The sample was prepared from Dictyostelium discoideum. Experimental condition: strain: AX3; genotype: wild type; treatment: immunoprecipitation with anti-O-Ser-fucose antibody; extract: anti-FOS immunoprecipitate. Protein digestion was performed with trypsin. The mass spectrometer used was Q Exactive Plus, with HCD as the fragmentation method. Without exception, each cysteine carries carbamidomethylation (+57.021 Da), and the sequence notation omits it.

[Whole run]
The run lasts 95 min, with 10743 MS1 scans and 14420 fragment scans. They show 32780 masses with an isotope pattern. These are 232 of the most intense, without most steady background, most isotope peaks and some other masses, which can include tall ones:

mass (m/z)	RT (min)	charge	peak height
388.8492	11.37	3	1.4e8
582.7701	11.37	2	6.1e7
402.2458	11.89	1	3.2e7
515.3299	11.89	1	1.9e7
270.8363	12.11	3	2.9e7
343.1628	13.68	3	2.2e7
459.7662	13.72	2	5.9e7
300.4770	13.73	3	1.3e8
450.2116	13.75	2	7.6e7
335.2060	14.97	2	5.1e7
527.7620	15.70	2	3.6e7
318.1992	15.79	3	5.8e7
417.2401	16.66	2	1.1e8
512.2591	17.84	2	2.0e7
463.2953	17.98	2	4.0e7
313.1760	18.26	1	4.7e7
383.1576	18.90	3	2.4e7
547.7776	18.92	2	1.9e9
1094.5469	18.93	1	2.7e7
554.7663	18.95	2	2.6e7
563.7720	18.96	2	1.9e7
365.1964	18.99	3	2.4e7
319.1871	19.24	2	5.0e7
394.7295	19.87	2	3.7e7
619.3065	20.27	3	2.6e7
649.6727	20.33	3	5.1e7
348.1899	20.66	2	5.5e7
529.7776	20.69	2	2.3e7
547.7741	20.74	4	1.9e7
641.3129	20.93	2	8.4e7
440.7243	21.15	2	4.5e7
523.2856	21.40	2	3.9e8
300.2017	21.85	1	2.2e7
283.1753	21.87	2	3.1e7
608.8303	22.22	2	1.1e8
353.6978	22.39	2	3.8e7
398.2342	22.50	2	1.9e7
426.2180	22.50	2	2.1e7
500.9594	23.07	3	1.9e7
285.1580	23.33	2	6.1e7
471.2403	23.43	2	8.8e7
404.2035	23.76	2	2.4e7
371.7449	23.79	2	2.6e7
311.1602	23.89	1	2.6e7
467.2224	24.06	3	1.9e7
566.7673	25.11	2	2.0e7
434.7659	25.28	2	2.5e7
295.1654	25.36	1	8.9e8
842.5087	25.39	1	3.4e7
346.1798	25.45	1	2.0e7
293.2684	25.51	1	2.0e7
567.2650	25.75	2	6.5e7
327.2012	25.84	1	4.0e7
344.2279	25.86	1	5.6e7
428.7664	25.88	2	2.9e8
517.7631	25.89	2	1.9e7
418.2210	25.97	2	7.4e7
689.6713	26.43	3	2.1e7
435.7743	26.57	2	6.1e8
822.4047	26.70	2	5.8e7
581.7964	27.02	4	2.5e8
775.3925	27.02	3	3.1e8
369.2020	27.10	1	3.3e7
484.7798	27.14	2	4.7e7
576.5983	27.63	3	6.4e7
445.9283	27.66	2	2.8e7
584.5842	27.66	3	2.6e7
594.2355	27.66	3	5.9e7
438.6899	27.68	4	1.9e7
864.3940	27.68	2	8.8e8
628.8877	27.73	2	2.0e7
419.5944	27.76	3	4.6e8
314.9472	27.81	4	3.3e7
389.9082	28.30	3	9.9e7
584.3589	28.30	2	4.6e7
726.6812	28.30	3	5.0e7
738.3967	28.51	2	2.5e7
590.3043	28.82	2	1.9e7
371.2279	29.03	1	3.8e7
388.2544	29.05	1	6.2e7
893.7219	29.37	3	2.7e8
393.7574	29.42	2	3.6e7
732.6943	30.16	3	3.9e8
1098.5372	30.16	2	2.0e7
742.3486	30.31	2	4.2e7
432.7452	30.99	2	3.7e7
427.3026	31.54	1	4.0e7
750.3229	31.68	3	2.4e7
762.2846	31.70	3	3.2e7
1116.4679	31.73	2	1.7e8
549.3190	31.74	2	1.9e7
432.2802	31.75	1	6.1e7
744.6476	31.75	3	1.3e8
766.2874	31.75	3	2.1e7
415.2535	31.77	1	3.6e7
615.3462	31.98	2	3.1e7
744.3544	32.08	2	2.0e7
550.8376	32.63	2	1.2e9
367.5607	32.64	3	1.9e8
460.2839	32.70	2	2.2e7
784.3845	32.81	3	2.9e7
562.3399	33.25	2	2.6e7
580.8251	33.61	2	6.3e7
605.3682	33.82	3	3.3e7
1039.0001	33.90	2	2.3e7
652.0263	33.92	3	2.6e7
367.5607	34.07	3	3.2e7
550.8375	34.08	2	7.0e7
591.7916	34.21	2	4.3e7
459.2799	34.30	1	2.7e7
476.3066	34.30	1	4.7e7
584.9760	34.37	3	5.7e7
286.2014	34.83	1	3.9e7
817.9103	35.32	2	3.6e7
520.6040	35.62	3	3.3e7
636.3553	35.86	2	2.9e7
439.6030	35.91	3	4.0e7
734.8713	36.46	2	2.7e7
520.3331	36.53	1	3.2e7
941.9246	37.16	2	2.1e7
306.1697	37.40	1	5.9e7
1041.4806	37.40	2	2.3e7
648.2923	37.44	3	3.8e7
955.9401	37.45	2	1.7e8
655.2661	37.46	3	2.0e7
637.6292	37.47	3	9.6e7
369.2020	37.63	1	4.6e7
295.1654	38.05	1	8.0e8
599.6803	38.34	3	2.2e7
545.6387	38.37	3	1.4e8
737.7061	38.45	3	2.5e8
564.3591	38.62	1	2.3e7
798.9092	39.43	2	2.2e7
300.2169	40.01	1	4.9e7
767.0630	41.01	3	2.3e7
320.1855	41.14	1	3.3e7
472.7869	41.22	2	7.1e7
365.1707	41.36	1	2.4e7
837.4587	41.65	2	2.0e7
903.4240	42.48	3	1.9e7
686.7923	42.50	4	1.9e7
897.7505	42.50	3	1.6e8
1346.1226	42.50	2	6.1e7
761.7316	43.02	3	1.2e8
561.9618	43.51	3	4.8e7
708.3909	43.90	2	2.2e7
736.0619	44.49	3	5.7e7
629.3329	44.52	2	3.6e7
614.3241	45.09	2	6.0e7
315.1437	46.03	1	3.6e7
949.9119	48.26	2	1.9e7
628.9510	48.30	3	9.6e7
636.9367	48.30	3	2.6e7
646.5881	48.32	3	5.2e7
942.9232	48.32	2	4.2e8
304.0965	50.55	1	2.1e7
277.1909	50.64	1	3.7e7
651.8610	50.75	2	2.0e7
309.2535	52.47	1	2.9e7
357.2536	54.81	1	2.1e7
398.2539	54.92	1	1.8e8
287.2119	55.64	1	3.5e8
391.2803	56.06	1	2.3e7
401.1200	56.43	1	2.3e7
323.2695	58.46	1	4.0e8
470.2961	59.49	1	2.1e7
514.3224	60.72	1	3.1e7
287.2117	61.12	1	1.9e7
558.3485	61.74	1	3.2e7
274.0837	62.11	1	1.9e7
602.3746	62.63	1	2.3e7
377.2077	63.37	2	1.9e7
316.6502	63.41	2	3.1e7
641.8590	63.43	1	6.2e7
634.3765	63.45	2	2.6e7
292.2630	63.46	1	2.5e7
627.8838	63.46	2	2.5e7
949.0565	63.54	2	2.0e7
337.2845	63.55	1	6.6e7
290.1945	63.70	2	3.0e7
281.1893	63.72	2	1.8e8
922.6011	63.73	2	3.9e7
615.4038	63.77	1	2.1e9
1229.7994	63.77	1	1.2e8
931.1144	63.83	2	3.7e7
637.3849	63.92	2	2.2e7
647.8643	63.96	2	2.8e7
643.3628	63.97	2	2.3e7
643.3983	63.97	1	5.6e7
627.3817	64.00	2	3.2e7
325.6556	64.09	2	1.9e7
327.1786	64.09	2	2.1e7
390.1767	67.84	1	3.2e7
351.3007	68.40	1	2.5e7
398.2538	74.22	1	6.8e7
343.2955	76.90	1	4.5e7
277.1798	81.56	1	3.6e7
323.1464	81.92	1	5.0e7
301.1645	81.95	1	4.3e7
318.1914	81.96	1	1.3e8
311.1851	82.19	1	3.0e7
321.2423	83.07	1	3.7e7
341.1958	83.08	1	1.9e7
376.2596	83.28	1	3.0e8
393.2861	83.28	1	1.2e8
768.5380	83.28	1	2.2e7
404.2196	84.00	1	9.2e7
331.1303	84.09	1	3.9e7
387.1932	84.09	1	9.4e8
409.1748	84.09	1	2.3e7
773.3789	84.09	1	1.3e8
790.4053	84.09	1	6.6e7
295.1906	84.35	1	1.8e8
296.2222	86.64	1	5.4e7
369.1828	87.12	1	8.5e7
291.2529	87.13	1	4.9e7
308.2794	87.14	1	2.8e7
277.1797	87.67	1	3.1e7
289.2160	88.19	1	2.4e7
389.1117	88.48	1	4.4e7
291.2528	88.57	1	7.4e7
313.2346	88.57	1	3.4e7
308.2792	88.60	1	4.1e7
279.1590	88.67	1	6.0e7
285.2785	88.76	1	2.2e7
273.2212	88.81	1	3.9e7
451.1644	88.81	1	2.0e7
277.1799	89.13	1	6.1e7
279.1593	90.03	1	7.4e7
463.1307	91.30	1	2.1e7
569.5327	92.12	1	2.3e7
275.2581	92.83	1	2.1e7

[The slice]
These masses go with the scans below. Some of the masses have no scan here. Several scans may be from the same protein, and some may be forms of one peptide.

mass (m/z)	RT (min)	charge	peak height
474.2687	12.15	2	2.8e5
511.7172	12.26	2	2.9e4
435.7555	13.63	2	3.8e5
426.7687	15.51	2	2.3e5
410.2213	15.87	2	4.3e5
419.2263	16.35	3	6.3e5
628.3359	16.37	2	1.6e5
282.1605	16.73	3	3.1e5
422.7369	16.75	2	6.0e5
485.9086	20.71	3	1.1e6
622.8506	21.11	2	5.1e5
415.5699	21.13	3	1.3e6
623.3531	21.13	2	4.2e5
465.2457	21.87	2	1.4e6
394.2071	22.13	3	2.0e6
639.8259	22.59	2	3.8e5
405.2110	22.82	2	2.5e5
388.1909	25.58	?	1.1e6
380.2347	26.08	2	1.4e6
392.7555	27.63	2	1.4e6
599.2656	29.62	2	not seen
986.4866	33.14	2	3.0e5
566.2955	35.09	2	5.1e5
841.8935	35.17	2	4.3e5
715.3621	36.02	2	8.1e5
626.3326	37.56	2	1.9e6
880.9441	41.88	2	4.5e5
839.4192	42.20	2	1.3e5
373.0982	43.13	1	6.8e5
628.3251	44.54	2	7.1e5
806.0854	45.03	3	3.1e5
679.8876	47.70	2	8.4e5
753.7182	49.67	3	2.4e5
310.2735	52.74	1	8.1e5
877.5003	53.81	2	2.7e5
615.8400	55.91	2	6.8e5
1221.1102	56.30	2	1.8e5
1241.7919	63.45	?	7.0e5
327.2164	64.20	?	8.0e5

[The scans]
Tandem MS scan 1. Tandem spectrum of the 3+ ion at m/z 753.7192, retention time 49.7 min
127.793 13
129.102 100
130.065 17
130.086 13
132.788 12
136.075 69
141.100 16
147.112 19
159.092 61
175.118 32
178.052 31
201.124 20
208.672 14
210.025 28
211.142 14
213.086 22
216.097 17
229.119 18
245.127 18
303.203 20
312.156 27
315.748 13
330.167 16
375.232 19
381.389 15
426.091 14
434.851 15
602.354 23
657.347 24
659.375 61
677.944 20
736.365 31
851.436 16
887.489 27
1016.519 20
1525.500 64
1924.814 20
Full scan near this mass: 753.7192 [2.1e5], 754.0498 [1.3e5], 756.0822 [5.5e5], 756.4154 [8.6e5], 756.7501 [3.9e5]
What each peak is:
y1-H2O	129.102
y1-NH3	130.086
y1	147.112
W immonium	159.092
b2-H2O	213.086
y3	303.203
b3-H2O	312.156
b3	330.167
y6	602.354
b6	657.347
y7	659.375
y16^2+	851.436
y9	887.489
y10	1016.519
Ranking:
1. ETVVEVPTTTWEDIGGLEGVK (good)
From: Cell division cycle protein 48 (cdcD, P90532)

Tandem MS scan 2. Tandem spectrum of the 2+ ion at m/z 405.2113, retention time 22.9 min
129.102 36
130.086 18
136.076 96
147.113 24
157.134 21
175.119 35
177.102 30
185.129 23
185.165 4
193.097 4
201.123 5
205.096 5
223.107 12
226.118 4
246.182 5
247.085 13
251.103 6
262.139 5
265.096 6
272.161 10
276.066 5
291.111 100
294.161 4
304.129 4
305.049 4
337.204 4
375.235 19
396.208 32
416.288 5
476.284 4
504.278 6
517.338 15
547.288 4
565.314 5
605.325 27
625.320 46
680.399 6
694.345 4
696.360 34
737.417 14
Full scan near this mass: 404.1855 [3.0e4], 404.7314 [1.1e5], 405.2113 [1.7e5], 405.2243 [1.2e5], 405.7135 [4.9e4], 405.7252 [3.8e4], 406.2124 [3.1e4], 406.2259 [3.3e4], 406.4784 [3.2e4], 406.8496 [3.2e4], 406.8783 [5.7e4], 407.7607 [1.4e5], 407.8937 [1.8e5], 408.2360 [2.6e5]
What each peak is:
y1	175.119
a2	177.102
b2	205.096
y5-H2O^2+	294.161
y3	375.235
precursor-H2O^2+	396.208
y4	504.278
y5	605.325
Ranking:
1. GFTESIR (speculative)
2. GFTESLR (speculative)
These differ only by I and L, which have the same mass.
From: Uncharacterized protein (DDB_G0270618, Q55DC7), if the peptide is right
Probable second peptide in the scan: AGYTGLVK (2+), giving y1 147.113, y2 246.182, y4 416.288, y5 517.338, y6 680.399, y7 737.417

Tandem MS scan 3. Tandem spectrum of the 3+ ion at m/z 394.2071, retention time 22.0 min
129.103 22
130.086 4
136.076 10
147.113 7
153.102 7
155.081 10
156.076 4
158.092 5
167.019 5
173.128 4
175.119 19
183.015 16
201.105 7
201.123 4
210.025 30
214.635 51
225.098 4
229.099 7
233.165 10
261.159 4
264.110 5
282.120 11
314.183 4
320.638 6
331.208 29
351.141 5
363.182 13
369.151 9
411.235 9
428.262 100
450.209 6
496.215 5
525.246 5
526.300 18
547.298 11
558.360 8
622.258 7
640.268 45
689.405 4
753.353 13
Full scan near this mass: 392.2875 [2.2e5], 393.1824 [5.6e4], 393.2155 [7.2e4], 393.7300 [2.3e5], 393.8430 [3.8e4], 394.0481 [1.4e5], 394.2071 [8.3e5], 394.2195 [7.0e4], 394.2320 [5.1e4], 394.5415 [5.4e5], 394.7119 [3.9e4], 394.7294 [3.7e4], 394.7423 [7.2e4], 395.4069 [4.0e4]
What each peak is:
int. PG	155.081
y1-NH3	158.092
y1	175.119
y4^2+	214.635
int. HS	225.098
b3-H2O	264.110
b3	282.120
y3-NH3	314.183
b7^2+	320.638
y3	331.208
b4-H2O	351.141
b4	369.151
y4-NH3	411.235
y4	428.262
b5-H2O	450.209
b6	525.246
b7-H2O	622.258
b7	640.268
b8	753.353
Ranking:
1. SGHSVGDIPGVR (firm)
From: Small ribosomal subunit protein uS12 (rps23, Q55A19)

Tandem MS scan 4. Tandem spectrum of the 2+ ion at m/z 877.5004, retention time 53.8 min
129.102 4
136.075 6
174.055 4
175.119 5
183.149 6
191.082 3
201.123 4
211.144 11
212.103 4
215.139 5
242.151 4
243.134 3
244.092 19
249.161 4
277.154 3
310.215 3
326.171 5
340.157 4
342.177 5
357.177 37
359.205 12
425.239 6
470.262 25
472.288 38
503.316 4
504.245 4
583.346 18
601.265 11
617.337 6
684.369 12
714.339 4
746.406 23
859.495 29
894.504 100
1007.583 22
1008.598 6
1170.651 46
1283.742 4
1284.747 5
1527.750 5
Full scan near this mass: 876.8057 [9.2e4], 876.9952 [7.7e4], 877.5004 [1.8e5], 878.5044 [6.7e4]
What each peak is:
Y immonium	136.075
y1	175.119
int. IP-CO	183.149
a2	201.123
int. IP	211.144
int. QL	242.151
int. DQ	244.092
int. IY-CO	249.161
int. IY	277.154
int. LPD	326.171
y3-NH3	342.177
b3	357.177
y3	359.205
b4	470.262
y4	472.288
b5	583.346
y6	684.369
b6	746.406
b7	859.495
y8	894.504
y9	1007.583
y10	1170.651
y11	1283.742
y11 isotope	1284.747
Ranking:
1. LDQLIYIPLPDLPSR with an M+1 precursor (firm)
From: Cell division cycle protein 48 (cdcD, P90532)

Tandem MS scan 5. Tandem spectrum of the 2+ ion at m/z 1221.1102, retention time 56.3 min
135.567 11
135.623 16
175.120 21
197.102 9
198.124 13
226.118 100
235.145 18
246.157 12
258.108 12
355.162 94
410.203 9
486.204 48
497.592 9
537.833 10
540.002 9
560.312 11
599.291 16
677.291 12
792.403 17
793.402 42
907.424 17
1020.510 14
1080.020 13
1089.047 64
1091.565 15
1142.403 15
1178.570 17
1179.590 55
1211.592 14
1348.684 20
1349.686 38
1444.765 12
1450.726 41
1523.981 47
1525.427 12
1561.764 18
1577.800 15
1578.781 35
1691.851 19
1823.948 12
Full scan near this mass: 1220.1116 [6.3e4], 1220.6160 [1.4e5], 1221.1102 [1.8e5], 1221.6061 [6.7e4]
What each peak is: no ion series assigned
Ranking: no confident match

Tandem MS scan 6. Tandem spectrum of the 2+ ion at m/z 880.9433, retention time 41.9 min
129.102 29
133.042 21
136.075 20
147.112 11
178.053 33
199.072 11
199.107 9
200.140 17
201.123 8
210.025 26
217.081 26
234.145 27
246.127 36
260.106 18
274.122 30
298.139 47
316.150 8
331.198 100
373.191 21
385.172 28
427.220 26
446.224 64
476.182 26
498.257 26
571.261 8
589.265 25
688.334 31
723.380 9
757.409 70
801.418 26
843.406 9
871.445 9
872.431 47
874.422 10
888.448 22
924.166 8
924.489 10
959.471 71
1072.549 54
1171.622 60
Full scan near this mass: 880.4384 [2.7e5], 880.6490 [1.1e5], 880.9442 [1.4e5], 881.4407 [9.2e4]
What each peak is:
y1-H2O	129.102
C(cam) immonium	133.042
y1	147.112
b2-H2O	199.072
int. PT	199.107
int. TV	201.123
b2	217.081
y2	234.145
int. CI-CO	246.127
int. VC	260.106
int. CI	274.122
b3-H2O	298.139
b3	316.150
y3	331.198
int. VCI	373.191
int. DPTI	427.220
y4	446.224
b4	476.182
b5-H2O	571.261
b5	589.265
b6	688.334
y7	757.409
b7	801.418
precursor-H2O^2+	871.445
y8	872.431
b8	888.448
y9	959.471
y10	1072.549
y11	1171.622
Ranking:
1. DTVCIVLSDPTIDPSK with an M+1 precursor (firm)
From: Cell division cycle protein 48 (cdcD, P90532)

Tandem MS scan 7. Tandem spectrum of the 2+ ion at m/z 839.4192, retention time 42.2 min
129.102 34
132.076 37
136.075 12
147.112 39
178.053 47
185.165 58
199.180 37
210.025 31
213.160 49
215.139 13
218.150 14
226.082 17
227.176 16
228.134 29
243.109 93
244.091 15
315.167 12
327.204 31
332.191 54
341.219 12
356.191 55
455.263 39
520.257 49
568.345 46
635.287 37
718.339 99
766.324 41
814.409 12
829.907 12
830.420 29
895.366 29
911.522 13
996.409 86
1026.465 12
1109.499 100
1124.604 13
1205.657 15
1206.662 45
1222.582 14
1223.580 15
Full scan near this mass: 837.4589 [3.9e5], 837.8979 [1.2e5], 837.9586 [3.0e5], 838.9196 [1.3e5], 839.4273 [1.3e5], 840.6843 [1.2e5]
What each peak is:
y1-H2O	129.102
y1	147.112
a2	185.165
int. IL-CO	199.180
b2	213.160
int. LT	215.139
y2	218.150
int. IL	227.176
int. IN	228.134
int. NQ	243.109
y3-NH3	315.167
b3	327.204
y3	332.191
int. INQ	356.191
b4	455.263
y5	520.257
b5	568.345
y6	635.287
y7	766.324
precursor-H2O^2+	829.907
precursor-NH3^2+	830.420
y8	895.366
b8	911.522
y9	996.409
y10	1109.499
y11	1222.582
y11 isotope	1223.580
Ranking:
1. VINQILTEMDGMNAK with an M+1 precursor (firm)
From: Cell division cycle protein 48 (cdcD, P90532)

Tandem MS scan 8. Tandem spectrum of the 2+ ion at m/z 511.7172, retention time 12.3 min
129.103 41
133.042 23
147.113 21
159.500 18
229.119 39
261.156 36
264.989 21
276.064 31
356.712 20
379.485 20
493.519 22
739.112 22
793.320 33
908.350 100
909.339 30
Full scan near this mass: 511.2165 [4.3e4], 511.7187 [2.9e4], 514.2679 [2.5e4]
What each peak is:
y1-H2O	129.103
C(cam) immonium	133.042
y1	147.113
b2	229.119
y2	261.156
int. DC	276.064
y7	793.320
y8	908.350
Ranking:
1. IDCDAADNK with an M+1 precursor (firm)
From: Protein disulfide-isomerase 1 (pdi1, Q86IA3)

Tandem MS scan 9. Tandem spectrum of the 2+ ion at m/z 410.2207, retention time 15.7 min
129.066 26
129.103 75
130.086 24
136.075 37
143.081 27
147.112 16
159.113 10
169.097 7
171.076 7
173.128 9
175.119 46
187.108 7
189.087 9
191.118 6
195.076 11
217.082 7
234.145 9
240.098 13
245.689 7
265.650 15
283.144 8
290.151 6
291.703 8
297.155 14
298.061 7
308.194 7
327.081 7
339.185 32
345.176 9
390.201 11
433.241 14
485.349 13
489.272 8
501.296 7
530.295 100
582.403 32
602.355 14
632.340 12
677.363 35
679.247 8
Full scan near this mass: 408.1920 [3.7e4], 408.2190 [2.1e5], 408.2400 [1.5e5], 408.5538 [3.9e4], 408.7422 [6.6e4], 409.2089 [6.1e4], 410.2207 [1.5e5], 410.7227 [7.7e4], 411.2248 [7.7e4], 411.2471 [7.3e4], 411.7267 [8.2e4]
What each peak is:
y1-H2O	129.103
y1-NH3	130.086
b2	143.081
y1	147.112
y2	234.145
y5^2+	265.650
b3	290.151
int. PAQ	297.155
y6^2+	339.185
y3-NH3	345.176
y4	433.241
y5	530.295
y6	677.363
Ranking:
1. AAFPAQSK (firm)
From: Large ribosomal subunit protein eL28 (rpl28, Q9GS21)

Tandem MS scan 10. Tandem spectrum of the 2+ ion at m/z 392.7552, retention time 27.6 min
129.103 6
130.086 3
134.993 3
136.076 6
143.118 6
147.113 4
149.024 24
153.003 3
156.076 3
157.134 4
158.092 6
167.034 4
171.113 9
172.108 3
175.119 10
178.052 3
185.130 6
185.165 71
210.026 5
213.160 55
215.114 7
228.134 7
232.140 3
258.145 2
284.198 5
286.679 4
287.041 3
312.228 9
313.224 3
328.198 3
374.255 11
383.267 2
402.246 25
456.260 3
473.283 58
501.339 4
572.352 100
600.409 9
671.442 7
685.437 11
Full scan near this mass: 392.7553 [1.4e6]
What each peak is:
int. VA-CO	143.118
y1-NH3	158.092
int. VA	171.113
y1	175.119
a2	185.165
b2	213.160
y2-NH3	215.114
int. VAG	228.134
y2	232.140
int. LVA	284.198
y6^2+	286.679
b3	312.228
y3-NH3	328.198
b4	383.267
y4	402.246
y5-NH3	456.260
y5	473.283
y6	572.352
y7	685.437
Ranking:
1. VLVAGLGR (firm)
From: Small ribosomal subunit protein uS12 (rps23, Q55A19)

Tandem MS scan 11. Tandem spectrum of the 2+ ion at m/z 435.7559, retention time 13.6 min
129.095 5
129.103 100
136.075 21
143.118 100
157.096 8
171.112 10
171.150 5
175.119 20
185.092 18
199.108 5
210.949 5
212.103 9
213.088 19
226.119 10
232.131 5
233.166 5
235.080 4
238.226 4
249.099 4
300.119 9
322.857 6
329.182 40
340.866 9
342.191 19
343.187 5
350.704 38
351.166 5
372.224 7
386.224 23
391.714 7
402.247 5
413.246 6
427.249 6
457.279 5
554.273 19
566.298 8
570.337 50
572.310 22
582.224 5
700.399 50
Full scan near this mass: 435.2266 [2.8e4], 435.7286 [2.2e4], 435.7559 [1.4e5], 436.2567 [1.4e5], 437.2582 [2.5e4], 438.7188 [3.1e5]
What each peak is:
a2	143.118
b2	171.112
b4-NH3^2+	199.108
int. PN	212.103
y2	232.131
y3	329.182
y6-NH3^2+	342.191
y6^2+	350.704
int. KDK	372.224
precursor-NH3^2+	427.249
y4	457.279
y5	572.310
y6	700.399
Ranking:
1. GIKDKPNV (fair)
From: Small ribosomal subunit protein uS12 (rps23, Q55A19), if the peptide is right

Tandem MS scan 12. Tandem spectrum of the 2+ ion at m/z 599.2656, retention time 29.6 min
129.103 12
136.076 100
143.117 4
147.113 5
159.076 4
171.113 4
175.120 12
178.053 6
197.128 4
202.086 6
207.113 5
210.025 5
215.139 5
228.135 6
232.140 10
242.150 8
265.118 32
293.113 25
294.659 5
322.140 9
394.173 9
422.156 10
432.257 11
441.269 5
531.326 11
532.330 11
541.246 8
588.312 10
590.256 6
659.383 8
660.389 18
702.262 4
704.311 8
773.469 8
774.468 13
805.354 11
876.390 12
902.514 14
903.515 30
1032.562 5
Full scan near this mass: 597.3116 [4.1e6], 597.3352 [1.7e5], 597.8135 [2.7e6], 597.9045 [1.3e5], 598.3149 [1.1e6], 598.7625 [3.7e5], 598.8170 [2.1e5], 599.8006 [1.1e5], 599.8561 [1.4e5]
What each peak is:
y1-H2O	129.103
Y immonium	136.076
y1	147.113
b2	159.076
b3	322.140
y3	394.173
y4	541.246
precursor-H2O^2+	590.256
y5	704.311
y6	805.354
y7	876.390
Ranking:
1. TGYATYFCSK (firm)
From: C3H1-type domain-containing protein (DDB_G0290947, Q54FE2)

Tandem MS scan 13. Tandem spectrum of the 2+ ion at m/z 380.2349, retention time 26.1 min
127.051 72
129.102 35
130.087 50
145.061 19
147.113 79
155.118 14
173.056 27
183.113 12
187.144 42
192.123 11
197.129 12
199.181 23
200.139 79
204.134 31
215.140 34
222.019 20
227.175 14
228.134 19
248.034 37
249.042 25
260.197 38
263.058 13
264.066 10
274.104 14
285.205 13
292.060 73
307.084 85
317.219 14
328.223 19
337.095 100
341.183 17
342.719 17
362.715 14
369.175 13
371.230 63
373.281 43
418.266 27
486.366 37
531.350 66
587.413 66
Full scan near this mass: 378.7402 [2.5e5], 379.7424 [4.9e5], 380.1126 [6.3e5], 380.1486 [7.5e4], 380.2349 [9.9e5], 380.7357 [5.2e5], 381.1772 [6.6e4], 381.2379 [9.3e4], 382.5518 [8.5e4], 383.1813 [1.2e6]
What each peak is:
y1-H2O	129.102
y1-NH3	130.087
a2	145.061
y1	147.113
b2	173.056
y2	260.197
b3	274.104
y5-H2O^2+	285.205
int. TLL	328.223
y6-H2O^2+	342.719
b4-H2O	369.175
precursor-H2O^2+	371.230
y3	373.281
y4	486.366
y5	587.413
Ranking:
1. GDTLLIK (firm)
From: Cell division cycle protein 48 (cdcD, P90532)

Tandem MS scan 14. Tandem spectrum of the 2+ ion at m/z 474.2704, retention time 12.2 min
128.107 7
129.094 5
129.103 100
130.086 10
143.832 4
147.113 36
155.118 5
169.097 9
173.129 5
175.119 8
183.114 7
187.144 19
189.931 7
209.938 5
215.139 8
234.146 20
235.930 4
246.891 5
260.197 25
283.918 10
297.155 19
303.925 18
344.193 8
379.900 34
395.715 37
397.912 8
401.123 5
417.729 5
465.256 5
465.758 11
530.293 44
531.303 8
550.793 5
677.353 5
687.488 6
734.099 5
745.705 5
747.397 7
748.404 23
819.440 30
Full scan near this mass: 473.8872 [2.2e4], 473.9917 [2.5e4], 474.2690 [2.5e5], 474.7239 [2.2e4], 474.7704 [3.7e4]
Compared with scan 9, this peptide measures about 128.10 Da heavier. Shared peaks include scan 9's y1, y2 and y5.
What each peak is:
y1-H2O	129.103
y1-NH3	130.086
y1	147.113
b2-NH3	183.114
y2	234.146
int. PAQ	297.155
y3-H2O	344.193
precursor-NH3^2+	465.758
y5	530.293
y7	748.404
y8	819.440
Ranking:
1. KAAFPAQSK (good)
From: Large ribosomal subunit protein eL28 (rpl28, Q9GS21)

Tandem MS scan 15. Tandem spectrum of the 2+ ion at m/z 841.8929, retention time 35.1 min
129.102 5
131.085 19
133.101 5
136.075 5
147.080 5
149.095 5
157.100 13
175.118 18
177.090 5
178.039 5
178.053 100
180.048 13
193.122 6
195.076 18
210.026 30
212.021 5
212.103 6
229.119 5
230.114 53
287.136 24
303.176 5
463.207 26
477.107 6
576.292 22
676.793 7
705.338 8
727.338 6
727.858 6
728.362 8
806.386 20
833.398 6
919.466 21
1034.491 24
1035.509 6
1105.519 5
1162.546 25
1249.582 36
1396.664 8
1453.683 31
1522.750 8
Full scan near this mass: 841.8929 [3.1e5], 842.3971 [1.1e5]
What each peak is:
y1	175.118
b2-H2O	212.103
int. DL	229.119
b2	230.114
b3	287.136
y2	303.176
y3	463.207
y4	576.292
y5	705.338
y13^2+	727.338
y6	806.386
y7	919.466
y8	1034.491
y9	1105.519
y10	1162.546
y11	1249.582
y12	1396.664
y13	1453.683
Ranking:
1. TQGFSGADLTEICQR (firm)
From: Cell division cycle protein 48 (cdcD, P90532)

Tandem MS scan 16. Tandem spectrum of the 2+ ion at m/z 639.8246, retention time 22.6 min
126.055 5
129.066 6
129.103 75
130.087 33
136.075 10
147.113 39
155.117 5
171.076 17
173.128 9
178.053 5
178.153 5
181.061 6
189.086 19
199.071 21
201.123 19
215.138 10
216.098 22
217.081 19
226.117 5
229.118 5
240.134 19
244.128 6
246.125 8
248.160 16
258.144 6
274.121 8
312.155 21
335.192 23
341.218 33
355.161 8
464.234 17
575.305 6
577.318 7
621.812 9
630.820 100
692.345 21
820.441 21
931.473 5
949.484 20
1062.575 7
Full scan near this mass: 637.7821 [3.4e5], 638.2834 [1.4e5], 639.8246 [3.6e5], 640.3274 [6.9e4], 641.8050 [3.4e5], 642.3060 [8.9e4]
What each peak is:
y1-H2O	129.103
y1-NH3	130.087
y1	147.113
int. SI-CO	173.128
a2	189.086
b2-H2O	199.071
int. SI	201.123
b2	217.081
int. DI	229.118
int. EK-H2O	240.134
int. KD	244.128
y2	248.160
int. EK	258.144
b3-H2O	312.155
y3	335.192
y4	464.234
y10^2+	575.305
y5	577.318
precursor-H2O^2+	630.820
y6	692.345
y7	820.441
y8-H2O	931.473
y8	949.484
y9	1062.575
Ranking:
1. ESIEKDIESTK (firm)
From: Cell division cycle protein 48 (cdcD, P90532)

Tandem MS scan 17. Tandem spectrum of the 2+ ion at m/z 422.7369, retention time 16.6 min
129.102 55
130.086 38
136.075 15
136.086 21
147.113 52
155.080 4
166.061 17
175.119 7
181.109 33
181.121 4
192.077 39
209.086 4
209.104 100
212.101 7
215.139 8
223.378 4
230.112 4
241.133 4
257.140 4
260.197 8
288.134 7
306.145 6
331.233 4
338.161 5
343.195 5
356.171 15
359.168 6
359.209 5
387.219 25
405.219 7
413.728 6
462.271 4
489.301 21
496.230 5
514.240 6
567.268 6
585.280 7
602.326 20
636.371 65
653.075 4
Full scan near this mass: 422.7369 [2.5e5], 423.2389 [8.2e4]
What each peak is:
y1-H2O	129.102
y1-NH3	130.086
y1	147.113
a2	181.109
b2	209.104
int. GTA-H2O	212.101
int. GTA	230.112
y2	260.197
int. FGT-H2O	288.134
int. FGT	306.145
y3	331.233
b3-H2O	338.161
int. GTAL	343.195
b3	356.171
y7^2+	387.219
precursor-H2O^2+	413.728
y5	489.301
b5-H2O	496.230
b5	514.240
b6-H2O	567.268
b6	585.280
y6	636.371
Ranking:
1. AHFGTALK (firm)
From: Small ribosomal subunit protein uS12 (rps23, Q55A19)

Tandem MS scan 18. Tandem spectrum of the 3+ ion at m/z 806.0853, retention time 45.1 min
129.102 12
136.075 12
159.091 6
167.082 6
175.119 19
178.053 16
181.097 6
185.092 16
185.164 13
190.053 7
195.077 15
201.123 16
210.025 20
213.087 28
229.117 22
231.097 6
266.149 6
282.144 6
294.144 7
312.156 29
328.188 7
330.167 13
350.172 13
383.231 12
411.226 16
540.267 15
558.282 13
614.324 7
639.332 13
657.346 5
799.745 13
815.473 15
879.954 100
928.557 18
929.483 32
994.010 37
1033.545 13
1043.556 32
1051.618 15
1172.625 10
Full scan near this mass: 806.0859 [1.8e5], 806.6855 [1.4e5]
What each peak is:
W immonium	159.091
y1	175.119
int. TV	201.123
b2-H2O	213.087
int. VE	229.117
b2	231.097
b3-H2O	312.156
int. VVE	328.188
b3	330.167
b4-H2O	411.226
b5-H2O	540.267
b5	558.282
b6-H2O	639.332
b6	657.346
precursor-H2O^3+	799.745
y8	815.473
y16^2+	879.954
y9	928.557
y17^2+	929.483
y18^2+	994.010
y11	1172.625
Ranking:
1. ETVVEVPTTTWEDIGGLEGVKR with an M+1 precursor (good)
From: Cell division cycle protein 48 (cdcD, P90532)

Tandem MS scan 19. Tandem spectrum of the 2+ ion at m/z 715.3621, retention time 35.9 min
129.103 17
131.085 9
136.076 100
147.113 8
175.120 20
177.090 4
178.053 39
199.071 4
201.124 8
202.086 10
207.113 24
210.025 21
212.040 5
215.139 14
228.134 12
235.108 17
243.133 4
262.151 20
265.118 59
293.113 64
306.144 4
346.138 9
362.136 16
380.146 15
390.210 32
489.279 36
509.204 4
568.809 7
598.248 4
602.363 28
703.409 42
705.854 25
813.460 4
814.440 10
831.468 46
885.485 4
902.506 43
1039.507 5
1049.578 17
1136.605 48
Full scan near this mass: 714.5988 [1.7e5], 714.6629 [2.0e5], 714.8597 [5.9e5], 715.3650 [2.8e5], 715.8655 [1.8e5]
What each peak is:
Y immonium	136.076
y1	175.120
int. SF-CO	207.113
int. TL	215.139
int. VQ	228.134
int. SF	235.108
y2	262.151
a2	265.118
b2	293.113
int. SFA	306.144
b3-H2O	362.136
b3	380.146
y3	390.210
y4	489.279
b4-H2O	509.204
y10^2+	568.809
b5	598.248
y5	602.363
y6	703.409
precursor-H2O^2+	705.854
y7-H2O	813.460
y7-NH3	814.440
y7	831.468
y8-NH3	885.485
y8	902.506
b9	1039.507
y9	1049.578
y10	1136.605
Ranking:
1. YESFAQTLVQSR with an M+1 precursor (firm)
From: Cell division cycle protein 48 (cdcD, P90532)

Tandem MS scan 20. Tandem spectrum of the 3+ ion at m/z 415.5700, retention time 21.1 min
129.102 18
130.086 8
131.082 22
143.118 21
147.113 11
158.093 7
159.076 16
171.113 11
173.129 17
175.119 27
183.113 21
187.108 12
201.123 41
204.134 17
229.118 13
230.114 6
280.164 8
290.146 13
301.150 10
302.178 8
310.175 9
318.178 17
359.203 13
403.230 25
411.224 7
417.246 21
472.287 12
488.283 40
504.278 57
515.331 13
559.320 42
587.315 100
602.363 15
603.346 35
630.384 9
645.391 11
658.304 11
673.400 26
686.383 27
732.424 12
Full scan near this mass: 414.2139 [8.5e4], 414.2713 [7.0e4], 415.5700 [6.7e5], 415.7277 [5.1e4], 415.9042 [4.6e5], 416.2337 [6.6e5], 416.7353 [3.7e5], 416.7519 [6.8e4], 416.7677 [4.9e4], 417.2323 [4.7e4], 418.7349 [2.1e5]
What each peak is:
y1-H2O	129.102
y1-NH3	130.086
int. VA-CO	143.118
y1	147.113
int. VA	171.113
y2-NH3	187.108
int. ID-CO	201.123
y2	204.134
int. ID	229.118
y6^2+	280.164
y3-NH3	301.150
y3	318.178
b3	359.203
y4	417.246
b4	472.287
y5	488.283
y6	559.320
b5	587.315
b6	686.383
Ranking:
1. RTTIDVAAVNGK (firm)
From: Large ribosomal subunit protein eL28 (rpl28, Q9GS21)

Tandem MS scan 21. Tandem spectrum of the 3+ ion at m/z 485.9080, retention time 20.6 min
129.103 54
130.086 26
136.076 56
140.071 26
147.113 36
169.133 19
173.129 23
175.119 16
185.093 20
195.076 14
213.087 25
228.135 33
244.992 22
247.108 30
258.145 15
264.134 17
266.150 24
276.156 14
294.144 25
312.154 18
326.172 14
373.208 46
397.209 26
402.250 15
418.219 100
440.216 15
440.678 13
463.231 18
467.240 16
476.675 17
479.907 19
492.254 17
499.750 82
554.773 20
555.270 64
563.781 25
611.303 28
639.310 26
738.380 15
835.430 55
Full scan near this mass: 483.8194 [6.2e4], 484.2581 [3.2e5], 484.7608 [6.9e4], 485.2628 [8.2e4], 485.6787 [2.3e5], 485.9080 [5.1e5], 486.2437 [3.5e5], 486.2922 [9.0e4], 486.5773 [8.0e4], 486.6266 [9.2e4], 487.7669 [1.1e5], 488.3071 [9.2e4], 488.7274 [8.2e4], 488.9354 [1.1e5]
What each peak is:
y1-H2O	129.103
y1-NH3	130.086
Y immonium	136.076
y1	147.113
b2-H2O	213.087
int. VQ	228.135
y2-H2O	258.145
y2	276.156
b3-H2O	312.154
int. PVE	326.172
y3	373.208
y7^2+	418.219
b4-H2O	440.216
int. PVEH	463.231
precursor-H2O^3+	479.907
y4-H2O	492.254
y8^2+	499.750
y9-H2O^2+	554.773
y9-NH3^2+	555.270
y9^2+	563.781
y5	639.310
y6	738.380
y7	835.430
Ranking:
1. ETVQYPVEHPEK (firm)
From: Cell division cycle protein 48 (cdcD, P90532)

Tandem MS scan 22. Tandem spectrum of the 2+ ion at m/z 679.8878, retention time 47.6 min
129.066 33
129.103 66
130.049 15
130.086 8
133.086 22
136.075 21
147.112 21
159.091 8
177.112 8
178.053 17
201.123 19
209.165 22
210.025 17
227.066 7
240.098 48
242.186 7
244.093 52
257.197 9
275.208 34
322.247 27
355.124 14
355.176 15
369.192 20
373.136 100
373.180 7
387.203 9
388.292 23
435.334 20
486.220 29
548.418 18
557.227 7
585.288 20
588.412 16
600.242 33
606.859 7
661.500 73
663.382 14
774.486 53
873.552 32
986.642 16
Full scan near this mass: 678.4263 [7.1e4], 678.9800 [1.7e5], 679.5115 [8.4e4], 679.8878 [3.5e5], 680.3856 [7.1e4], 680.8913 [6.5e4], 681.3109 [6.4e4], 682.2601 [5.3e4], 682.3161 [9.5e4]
What each peak is:
y1-H2O	129.103
b1	130.049
y1-NH3	130.086
y1	147.112
W immonium	159.091
int. SI	201.123
b2-H2O	240.098
int. IK	242.186
int. QD	244.093
y2-H2O	257.197
y2	275.208
b3-H2O	355.124
int. WSI-H2O	369.192
b3	373.136
int. WSI	387.203
y3	388.292
b4	486.220
b5	585.288
y5	588.412
y10-NH3^2+	606.859
y6	774.486
y7	873.552
y8	986.642
Ranking:
1. [Acetyl]-SQDLVWSIIKK (firm)
From: Large ribosomal subunit protein eL28 (rpl28, Q9GS21)

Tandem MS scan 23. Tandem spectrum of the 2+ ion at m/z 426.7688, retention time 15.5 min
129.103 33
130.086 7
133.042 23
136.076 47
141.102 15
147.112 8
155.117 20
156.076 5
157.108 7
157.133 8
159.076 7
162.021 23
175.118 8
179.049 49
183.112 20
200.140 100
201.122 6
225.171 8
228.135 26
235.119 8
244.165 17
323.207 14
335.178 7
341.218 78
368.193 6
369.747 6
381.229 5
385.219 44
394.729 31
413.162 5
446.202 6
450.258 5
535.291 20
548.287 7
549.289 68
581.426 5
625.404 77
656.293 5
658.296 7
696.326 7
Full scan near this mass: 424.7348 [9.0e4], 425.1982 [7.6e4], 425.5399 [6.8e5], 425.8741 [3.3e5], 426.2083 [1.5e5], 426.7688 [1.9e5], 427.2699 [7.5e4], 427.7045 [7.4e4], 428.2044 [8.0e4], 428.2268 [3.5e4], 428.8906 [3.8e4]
What each peak is:
y1-H2O	129.103
y1-NH3	130.086
y1	147.112
a2	200.140
b2	228.135
y2	244.165
y3-H2O	323.207
y3	341.218
y7^2+	369.747
y6	625.404
Ranking:
1. NIGVKPPK (firm)
From: Cell division cycle protein 48 (cdcD, P90532)

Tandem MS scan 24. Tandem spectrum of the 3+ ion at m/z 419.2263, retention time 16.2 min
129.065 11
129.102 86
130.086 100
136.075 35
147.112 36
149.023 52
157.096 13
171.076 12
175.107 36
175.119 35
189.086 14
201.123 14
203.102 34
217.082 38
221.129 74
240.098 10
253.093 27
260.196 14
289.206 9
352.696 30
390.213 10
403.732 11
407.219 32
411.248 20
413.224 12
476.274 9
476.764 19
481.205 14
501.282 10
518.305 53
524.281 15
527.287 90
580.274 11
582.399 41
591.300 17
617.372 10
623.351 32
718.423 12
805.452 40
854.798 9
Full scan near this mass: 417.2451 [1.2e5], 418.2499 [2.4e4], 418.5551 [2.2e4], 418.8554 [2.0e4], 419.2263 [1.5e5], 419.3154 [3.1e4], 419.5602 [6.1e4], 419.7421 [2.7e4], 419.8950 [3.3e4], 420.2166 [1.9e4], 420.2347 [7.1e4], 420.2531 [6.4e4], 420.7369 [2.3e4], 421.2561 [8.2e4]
What each peak is:
y1-H2O	129.102
y1-NH3	130.086
y1	147.112
a2	175.107
b2	203.102
precursor-H2O^3+	413.224
y8^2+	476.764
y4-NH3	501.282
y4	518.305
y9^2+	527.287
y5	617.372
y6	718.423
y7	805.452
Ranking:
1. TTTFSTVNTRK (firm)
From: Large ribosomal subunit protein eL28 (rpl28, Q9GS21)

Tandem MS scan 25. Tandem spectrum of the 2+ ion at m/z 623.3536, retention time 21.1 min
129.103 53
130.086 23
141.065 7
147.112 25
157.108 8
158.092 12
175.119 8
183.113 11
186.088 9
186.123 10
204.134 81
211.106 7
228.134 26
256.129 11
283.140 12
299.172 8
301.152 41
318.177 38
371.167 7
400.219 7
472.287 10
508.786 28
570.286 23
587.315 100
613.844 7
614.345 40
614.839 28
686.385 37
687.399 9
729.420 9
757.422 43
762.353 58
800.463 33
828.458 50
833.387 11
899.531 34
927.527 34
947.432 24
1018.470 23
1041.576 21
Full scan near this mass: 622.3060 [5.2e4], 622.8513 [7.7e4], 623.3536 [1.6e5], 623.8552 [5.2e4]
What each peak is:
y1-H2O	129.103
y1-NH3	130.086
y1	147.112
y2-H2O	186.123
y2	204.134
y3-NH3	301.152
y3	318.177
y4-NH3	400.219
b4	472.287
b5-NH3	570.286
b5	587.315
precursor-H2O^2+	613.844
precursor-NH3^2+	614.345
b6	686.385
b7	757.422
a8	800.463
b8	828.458
a9	899.531
b9	927.527
b10	1041.576
Ranking:
1. RTTIDVAAVNGK with an M+1 precursor (firm)
From: Large ribosomal subunit protein eL28 (rpl28, Q9GS21)

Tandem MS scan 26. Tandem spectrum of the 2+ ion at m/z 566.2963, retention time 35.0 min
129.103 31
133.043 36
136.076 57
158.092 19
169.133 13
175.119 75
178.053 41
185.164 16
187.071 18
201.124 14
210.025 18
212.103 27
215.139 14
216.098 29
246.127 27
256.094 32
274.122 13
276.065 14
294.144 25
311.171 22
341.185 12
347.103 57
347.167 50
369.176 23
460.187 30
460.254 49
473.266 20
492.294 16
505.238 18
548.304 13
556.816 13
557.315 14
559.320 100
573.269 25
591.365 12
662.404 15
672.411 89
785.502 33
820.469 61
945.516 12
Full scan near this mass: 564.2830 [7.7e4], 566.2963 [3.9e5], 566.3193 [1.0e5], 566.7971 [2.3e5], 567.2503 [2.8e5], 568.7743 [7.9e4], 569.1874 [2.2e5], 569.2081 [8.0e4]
What each peak is:
C(cam) immonium	133.043
y1-NH3	158.092
y1	175.119
b2	187.071
int. CL-CO	246.127
int. CL	274.122
int. DC	276.065
b3	347.103
y3	347.167
b4	460.187
y4	460.254
y8^2+	473.266
y5	559.320
b5	573.269
y6	672.411
y7	785.502
y8	945.516
Ranking:
1. ADCLIVLGDR (firm)
From: C3H1-type domain-containing protein (DDB_G0290947, Q54FE2)
Probable second peptide in the scan: NPVGTAVAVFR (2+), giving b2 212.103, b3 311.171, y4 492.294, y5 591.365, y6 662.404, y8 820.469

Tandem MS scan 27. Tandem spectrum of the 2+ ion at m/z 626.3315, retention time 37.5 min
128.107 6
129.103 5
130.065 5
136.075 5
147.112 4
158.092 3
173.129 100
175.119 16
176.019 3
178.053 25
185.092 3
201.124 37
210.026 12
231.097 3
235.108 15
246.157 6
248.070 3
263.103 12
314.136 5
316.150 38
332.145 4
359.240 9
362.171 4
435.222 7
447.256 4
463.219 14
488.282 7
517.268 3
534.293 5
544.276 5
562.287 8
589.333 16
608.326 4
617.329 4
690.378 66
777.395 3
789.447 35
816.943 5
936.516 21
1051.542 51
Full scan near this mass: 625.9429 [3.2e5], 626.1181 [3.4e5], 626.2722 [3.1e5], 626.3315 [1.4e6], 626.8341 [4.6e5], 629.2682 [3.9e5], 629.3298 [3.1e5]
What each peak is:
y1-NH3	158.092
a2	173.129
y1	175.119
b2	201.124
int. TE	231.097
int. DF-CO	235.108
y2	246.157
int. DF	263.103
int. TTE-H2O	314.136
b3	316.150
int. TTE	332.145
y3	359.240
int. DFV	362.171
a4	435.222
b4	463.219
y4	488.282
y9-H2O^2+	517.268
a5	534.293
b5-H2O	544.276
b5	562.287
y5	589.333
precursor-H2O^2+	617.329
y6	690.378
y7	789.447
y8	936.516
y9	1051.542
Ranking:
1. SIDFVTTEIAR (firm)
From: Protein disulfide-isomerase 1 (pdi1, Q86IA3)

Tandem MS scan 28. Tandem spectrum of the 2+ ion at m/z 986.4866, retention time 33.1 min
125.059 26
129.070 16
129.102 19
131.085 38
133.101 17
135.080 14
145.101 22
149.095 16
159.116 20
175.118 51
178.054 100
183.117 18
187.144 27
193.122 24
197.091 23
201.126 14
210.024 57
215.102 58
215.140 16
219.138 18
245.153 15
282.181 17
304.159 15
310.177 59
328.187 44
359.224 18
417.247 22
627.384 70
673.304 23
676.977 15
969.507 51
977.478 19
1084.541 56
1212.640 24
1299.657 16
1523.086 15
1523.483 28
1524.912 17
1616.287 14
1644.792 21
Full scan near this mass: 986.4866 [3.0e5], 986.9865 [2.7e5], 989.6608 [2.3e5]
What each peak is:
y1	175.118
int. TI-CO	187.144
b2-H2O	197.091
b2	215.102
int. TI	215.140
y2	304.159
b3-H2O	310.177
b3	328.187
y3	417.247
y5	627.384
b6	673.304
y8	969.507
precursor-H2O^2+	977.478
y9	1084.541
y10	1212.640
y11	1299.657
y14	1644.792
Ranking:
1. [Acetyl]-ATIEDTSKDNNNPILER (firm)
From: Cell division cycle protein 48 (cdcD, P90532)

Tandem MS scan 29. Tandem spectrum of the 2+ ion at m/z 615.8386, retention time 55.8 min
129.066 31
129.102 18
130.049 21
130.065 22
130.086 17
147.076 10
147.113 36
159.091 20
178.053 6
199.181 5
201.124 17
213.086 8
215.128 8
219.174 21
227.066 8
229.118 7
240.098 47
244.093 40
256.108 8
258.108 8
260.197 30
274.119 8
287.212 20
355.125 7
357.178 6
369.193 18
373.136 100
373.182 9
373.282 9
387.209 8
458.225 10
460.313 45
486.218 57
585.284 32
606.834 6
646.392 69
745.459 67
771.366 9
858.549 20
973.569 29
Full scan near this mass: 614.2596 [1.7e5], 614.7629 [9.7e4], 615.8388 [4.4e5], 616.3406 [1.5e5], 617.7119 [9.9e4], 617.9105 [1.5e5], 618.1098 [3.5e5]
Against scan 22, this peptide measures about 128.10 Da lighter. Recurring here: scan 22's b1, b3, b4, b5 and y1. Moved by the same mass: that scan's y3 to 260.197 (y2 here), y5 to 460.313 (y4 here), y6 to 646.392 (y5 here), y7 to 745.459 (y6 here), y8 to 858.549 (y7 here).
What each peak is:
y1-H2O	129.102
b1	130.049
y1-NH3	130.086
y1	147.113
W immonium	159.091
int. SI	201.124
int. DL	229.118
b2-H2O	240.098
int. QD	244.093
int. WS-H2O	256.108
b2	258.108
y2	260.197
int. WS	274.119
b3-H2O	355.125
int. QDL	357.178
b3	373.136
y3	373.282
a4	458.225
y4	460.313
b4	486.218
b5	585.284
precursor-H2O^2+	606.834
y5	646.392
y6	745.459
b6	771.366
y7	858.549
y8	973.569
Ranking:
1. [Acetyl]-SQDLVWSIIK (firm)
From: Large ribosomal subunit protein eL28 (rpl28, Q9GS21)

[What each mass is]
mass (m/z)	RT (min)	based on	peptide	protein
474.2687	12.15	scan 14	KAAFPAQSK	rpl28
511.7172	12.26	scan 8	IDCDAADNK with an M+1 precursor	pdi1
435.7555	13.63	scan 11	GIKDKPNV (uncertain)	rps23, if the peptide is right
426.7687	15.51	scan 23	NIGVKPPK	cdcD
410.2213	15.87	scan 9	AAFPAQSK	rpl28
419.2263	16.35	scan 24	TTTFSTVNTRK	rpl28
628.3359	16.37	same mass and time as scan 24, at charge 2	TTTFSTVNTRK	rpl28
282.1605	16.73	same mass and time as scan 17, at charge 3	AHFGTALK	rps23
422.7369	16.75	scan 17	AHFGTALK	rps23
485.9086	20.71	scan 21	ETVQYPVEHPEK	cdcD
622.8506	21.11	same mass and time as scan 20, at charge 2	RTTIDVAAVNGK	rpl28
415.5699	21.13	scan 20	RTTIDVAAVNGK	rpl28
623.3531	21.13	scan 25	RTTIDVAAVNGK with an M+1 precursor	rpl28
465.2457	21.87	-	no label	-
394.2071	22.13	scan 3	SGHSVGDIPGVR	rps23
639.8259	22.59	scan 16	ESIEKDIESTK	cdcD
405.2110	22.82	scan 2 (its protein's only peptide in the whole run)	GFTESIR (only a guess)	Uncharacterized protein (Q55DC7), if the peptide is right (rests on one peptide)
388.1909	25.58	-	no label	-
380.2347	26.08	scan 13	GDTLLIK	cdcD
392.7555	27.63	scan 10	VLVAGLGR	rps23
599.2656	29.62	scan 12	TGYATYFCSK	C3H1-type domain-containing protein (Q54FE2)
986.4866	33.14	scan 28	[Acetyl]-ATIEDTSKDNNNPILER	cdcD
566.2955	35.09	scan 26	ADCLIVLGDR	C3H1-type domain-containing protein (Q54FE2)
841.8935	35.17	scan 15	TQGFSGADLTEICQR	cdcD
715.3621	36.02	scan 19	YESFAQTLVQSR with an M+1 precursor	cdcD
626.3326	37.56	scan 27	SIDFVTTEIAR	pdi1
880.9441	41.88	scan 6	DTVCIVLSDPTIDPSK with an M+1 precursor	cdcD
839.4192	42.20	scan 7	VINQILTEMDGMNAK with an M+1 precursor	cdcD
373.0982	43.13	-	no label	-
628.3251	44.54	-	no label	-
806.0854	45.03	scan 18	ETVVEVPTTTWEDIGGLEGVKR with an M+1 precursor	cdcD
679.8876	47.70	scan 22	[Acetyl]-SQDLVWSIIKK	rpl28
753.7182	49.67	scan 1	ETVVEVPTTTWEDIGGLEGVK	cdcD
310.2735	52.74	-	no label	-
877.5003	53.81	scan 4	LDQLIYIPLPDLPSR with an M+1 precursor	cdcD
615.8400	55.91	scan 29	[Acetyl]-SQDLVWSIIK	rpl28
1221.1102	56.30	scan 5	no label	-
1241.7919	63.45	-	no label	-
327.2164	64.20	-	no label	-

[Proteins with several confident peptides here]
- Scans 1, 4, 6, 7, 13, 15, 16, 18, 19, 21, 23 and 28: 12 peptides of Cell division cycle protein 48 (cdcD, P90532). These scans cover residues 2-18, 53-59, 65-80, 230-237, 464-485, 489-500, 598-612, 637-651, 677-691, 699-709 and 754-765 of its 793 residues.
- Scans 3, 10 and 17: 3 peptides of Small ribosomal subunit protein uS12 (rps23, Q55A19). These scans cover residues 30-37 and 100-119 of its 143 residues. Scan 11 may belong here too.
- Scans 8 and 27: 2 peptides of Protein disulfide-isomerase 1 (pdi1, Q86IA3). These scans cover residues 200-208 and 323-333 of its 363 residues.
- Scans 9, 14, 20, 22, 24, 25 and 29: 6 peptides of Large ribosomal subunit protein eL28 (rpl28, Q9GS21). These scans cover residues 2-12, 46-57, 67-75 and 77-87 of its 132 residues.
- Scans 12 and 26: 2 peptides of C3H1-type domain-containing protein (DDB_G0290947, Q54FE2). These scans cover residues 281-290 and 1368-1377 of its 1438 residues.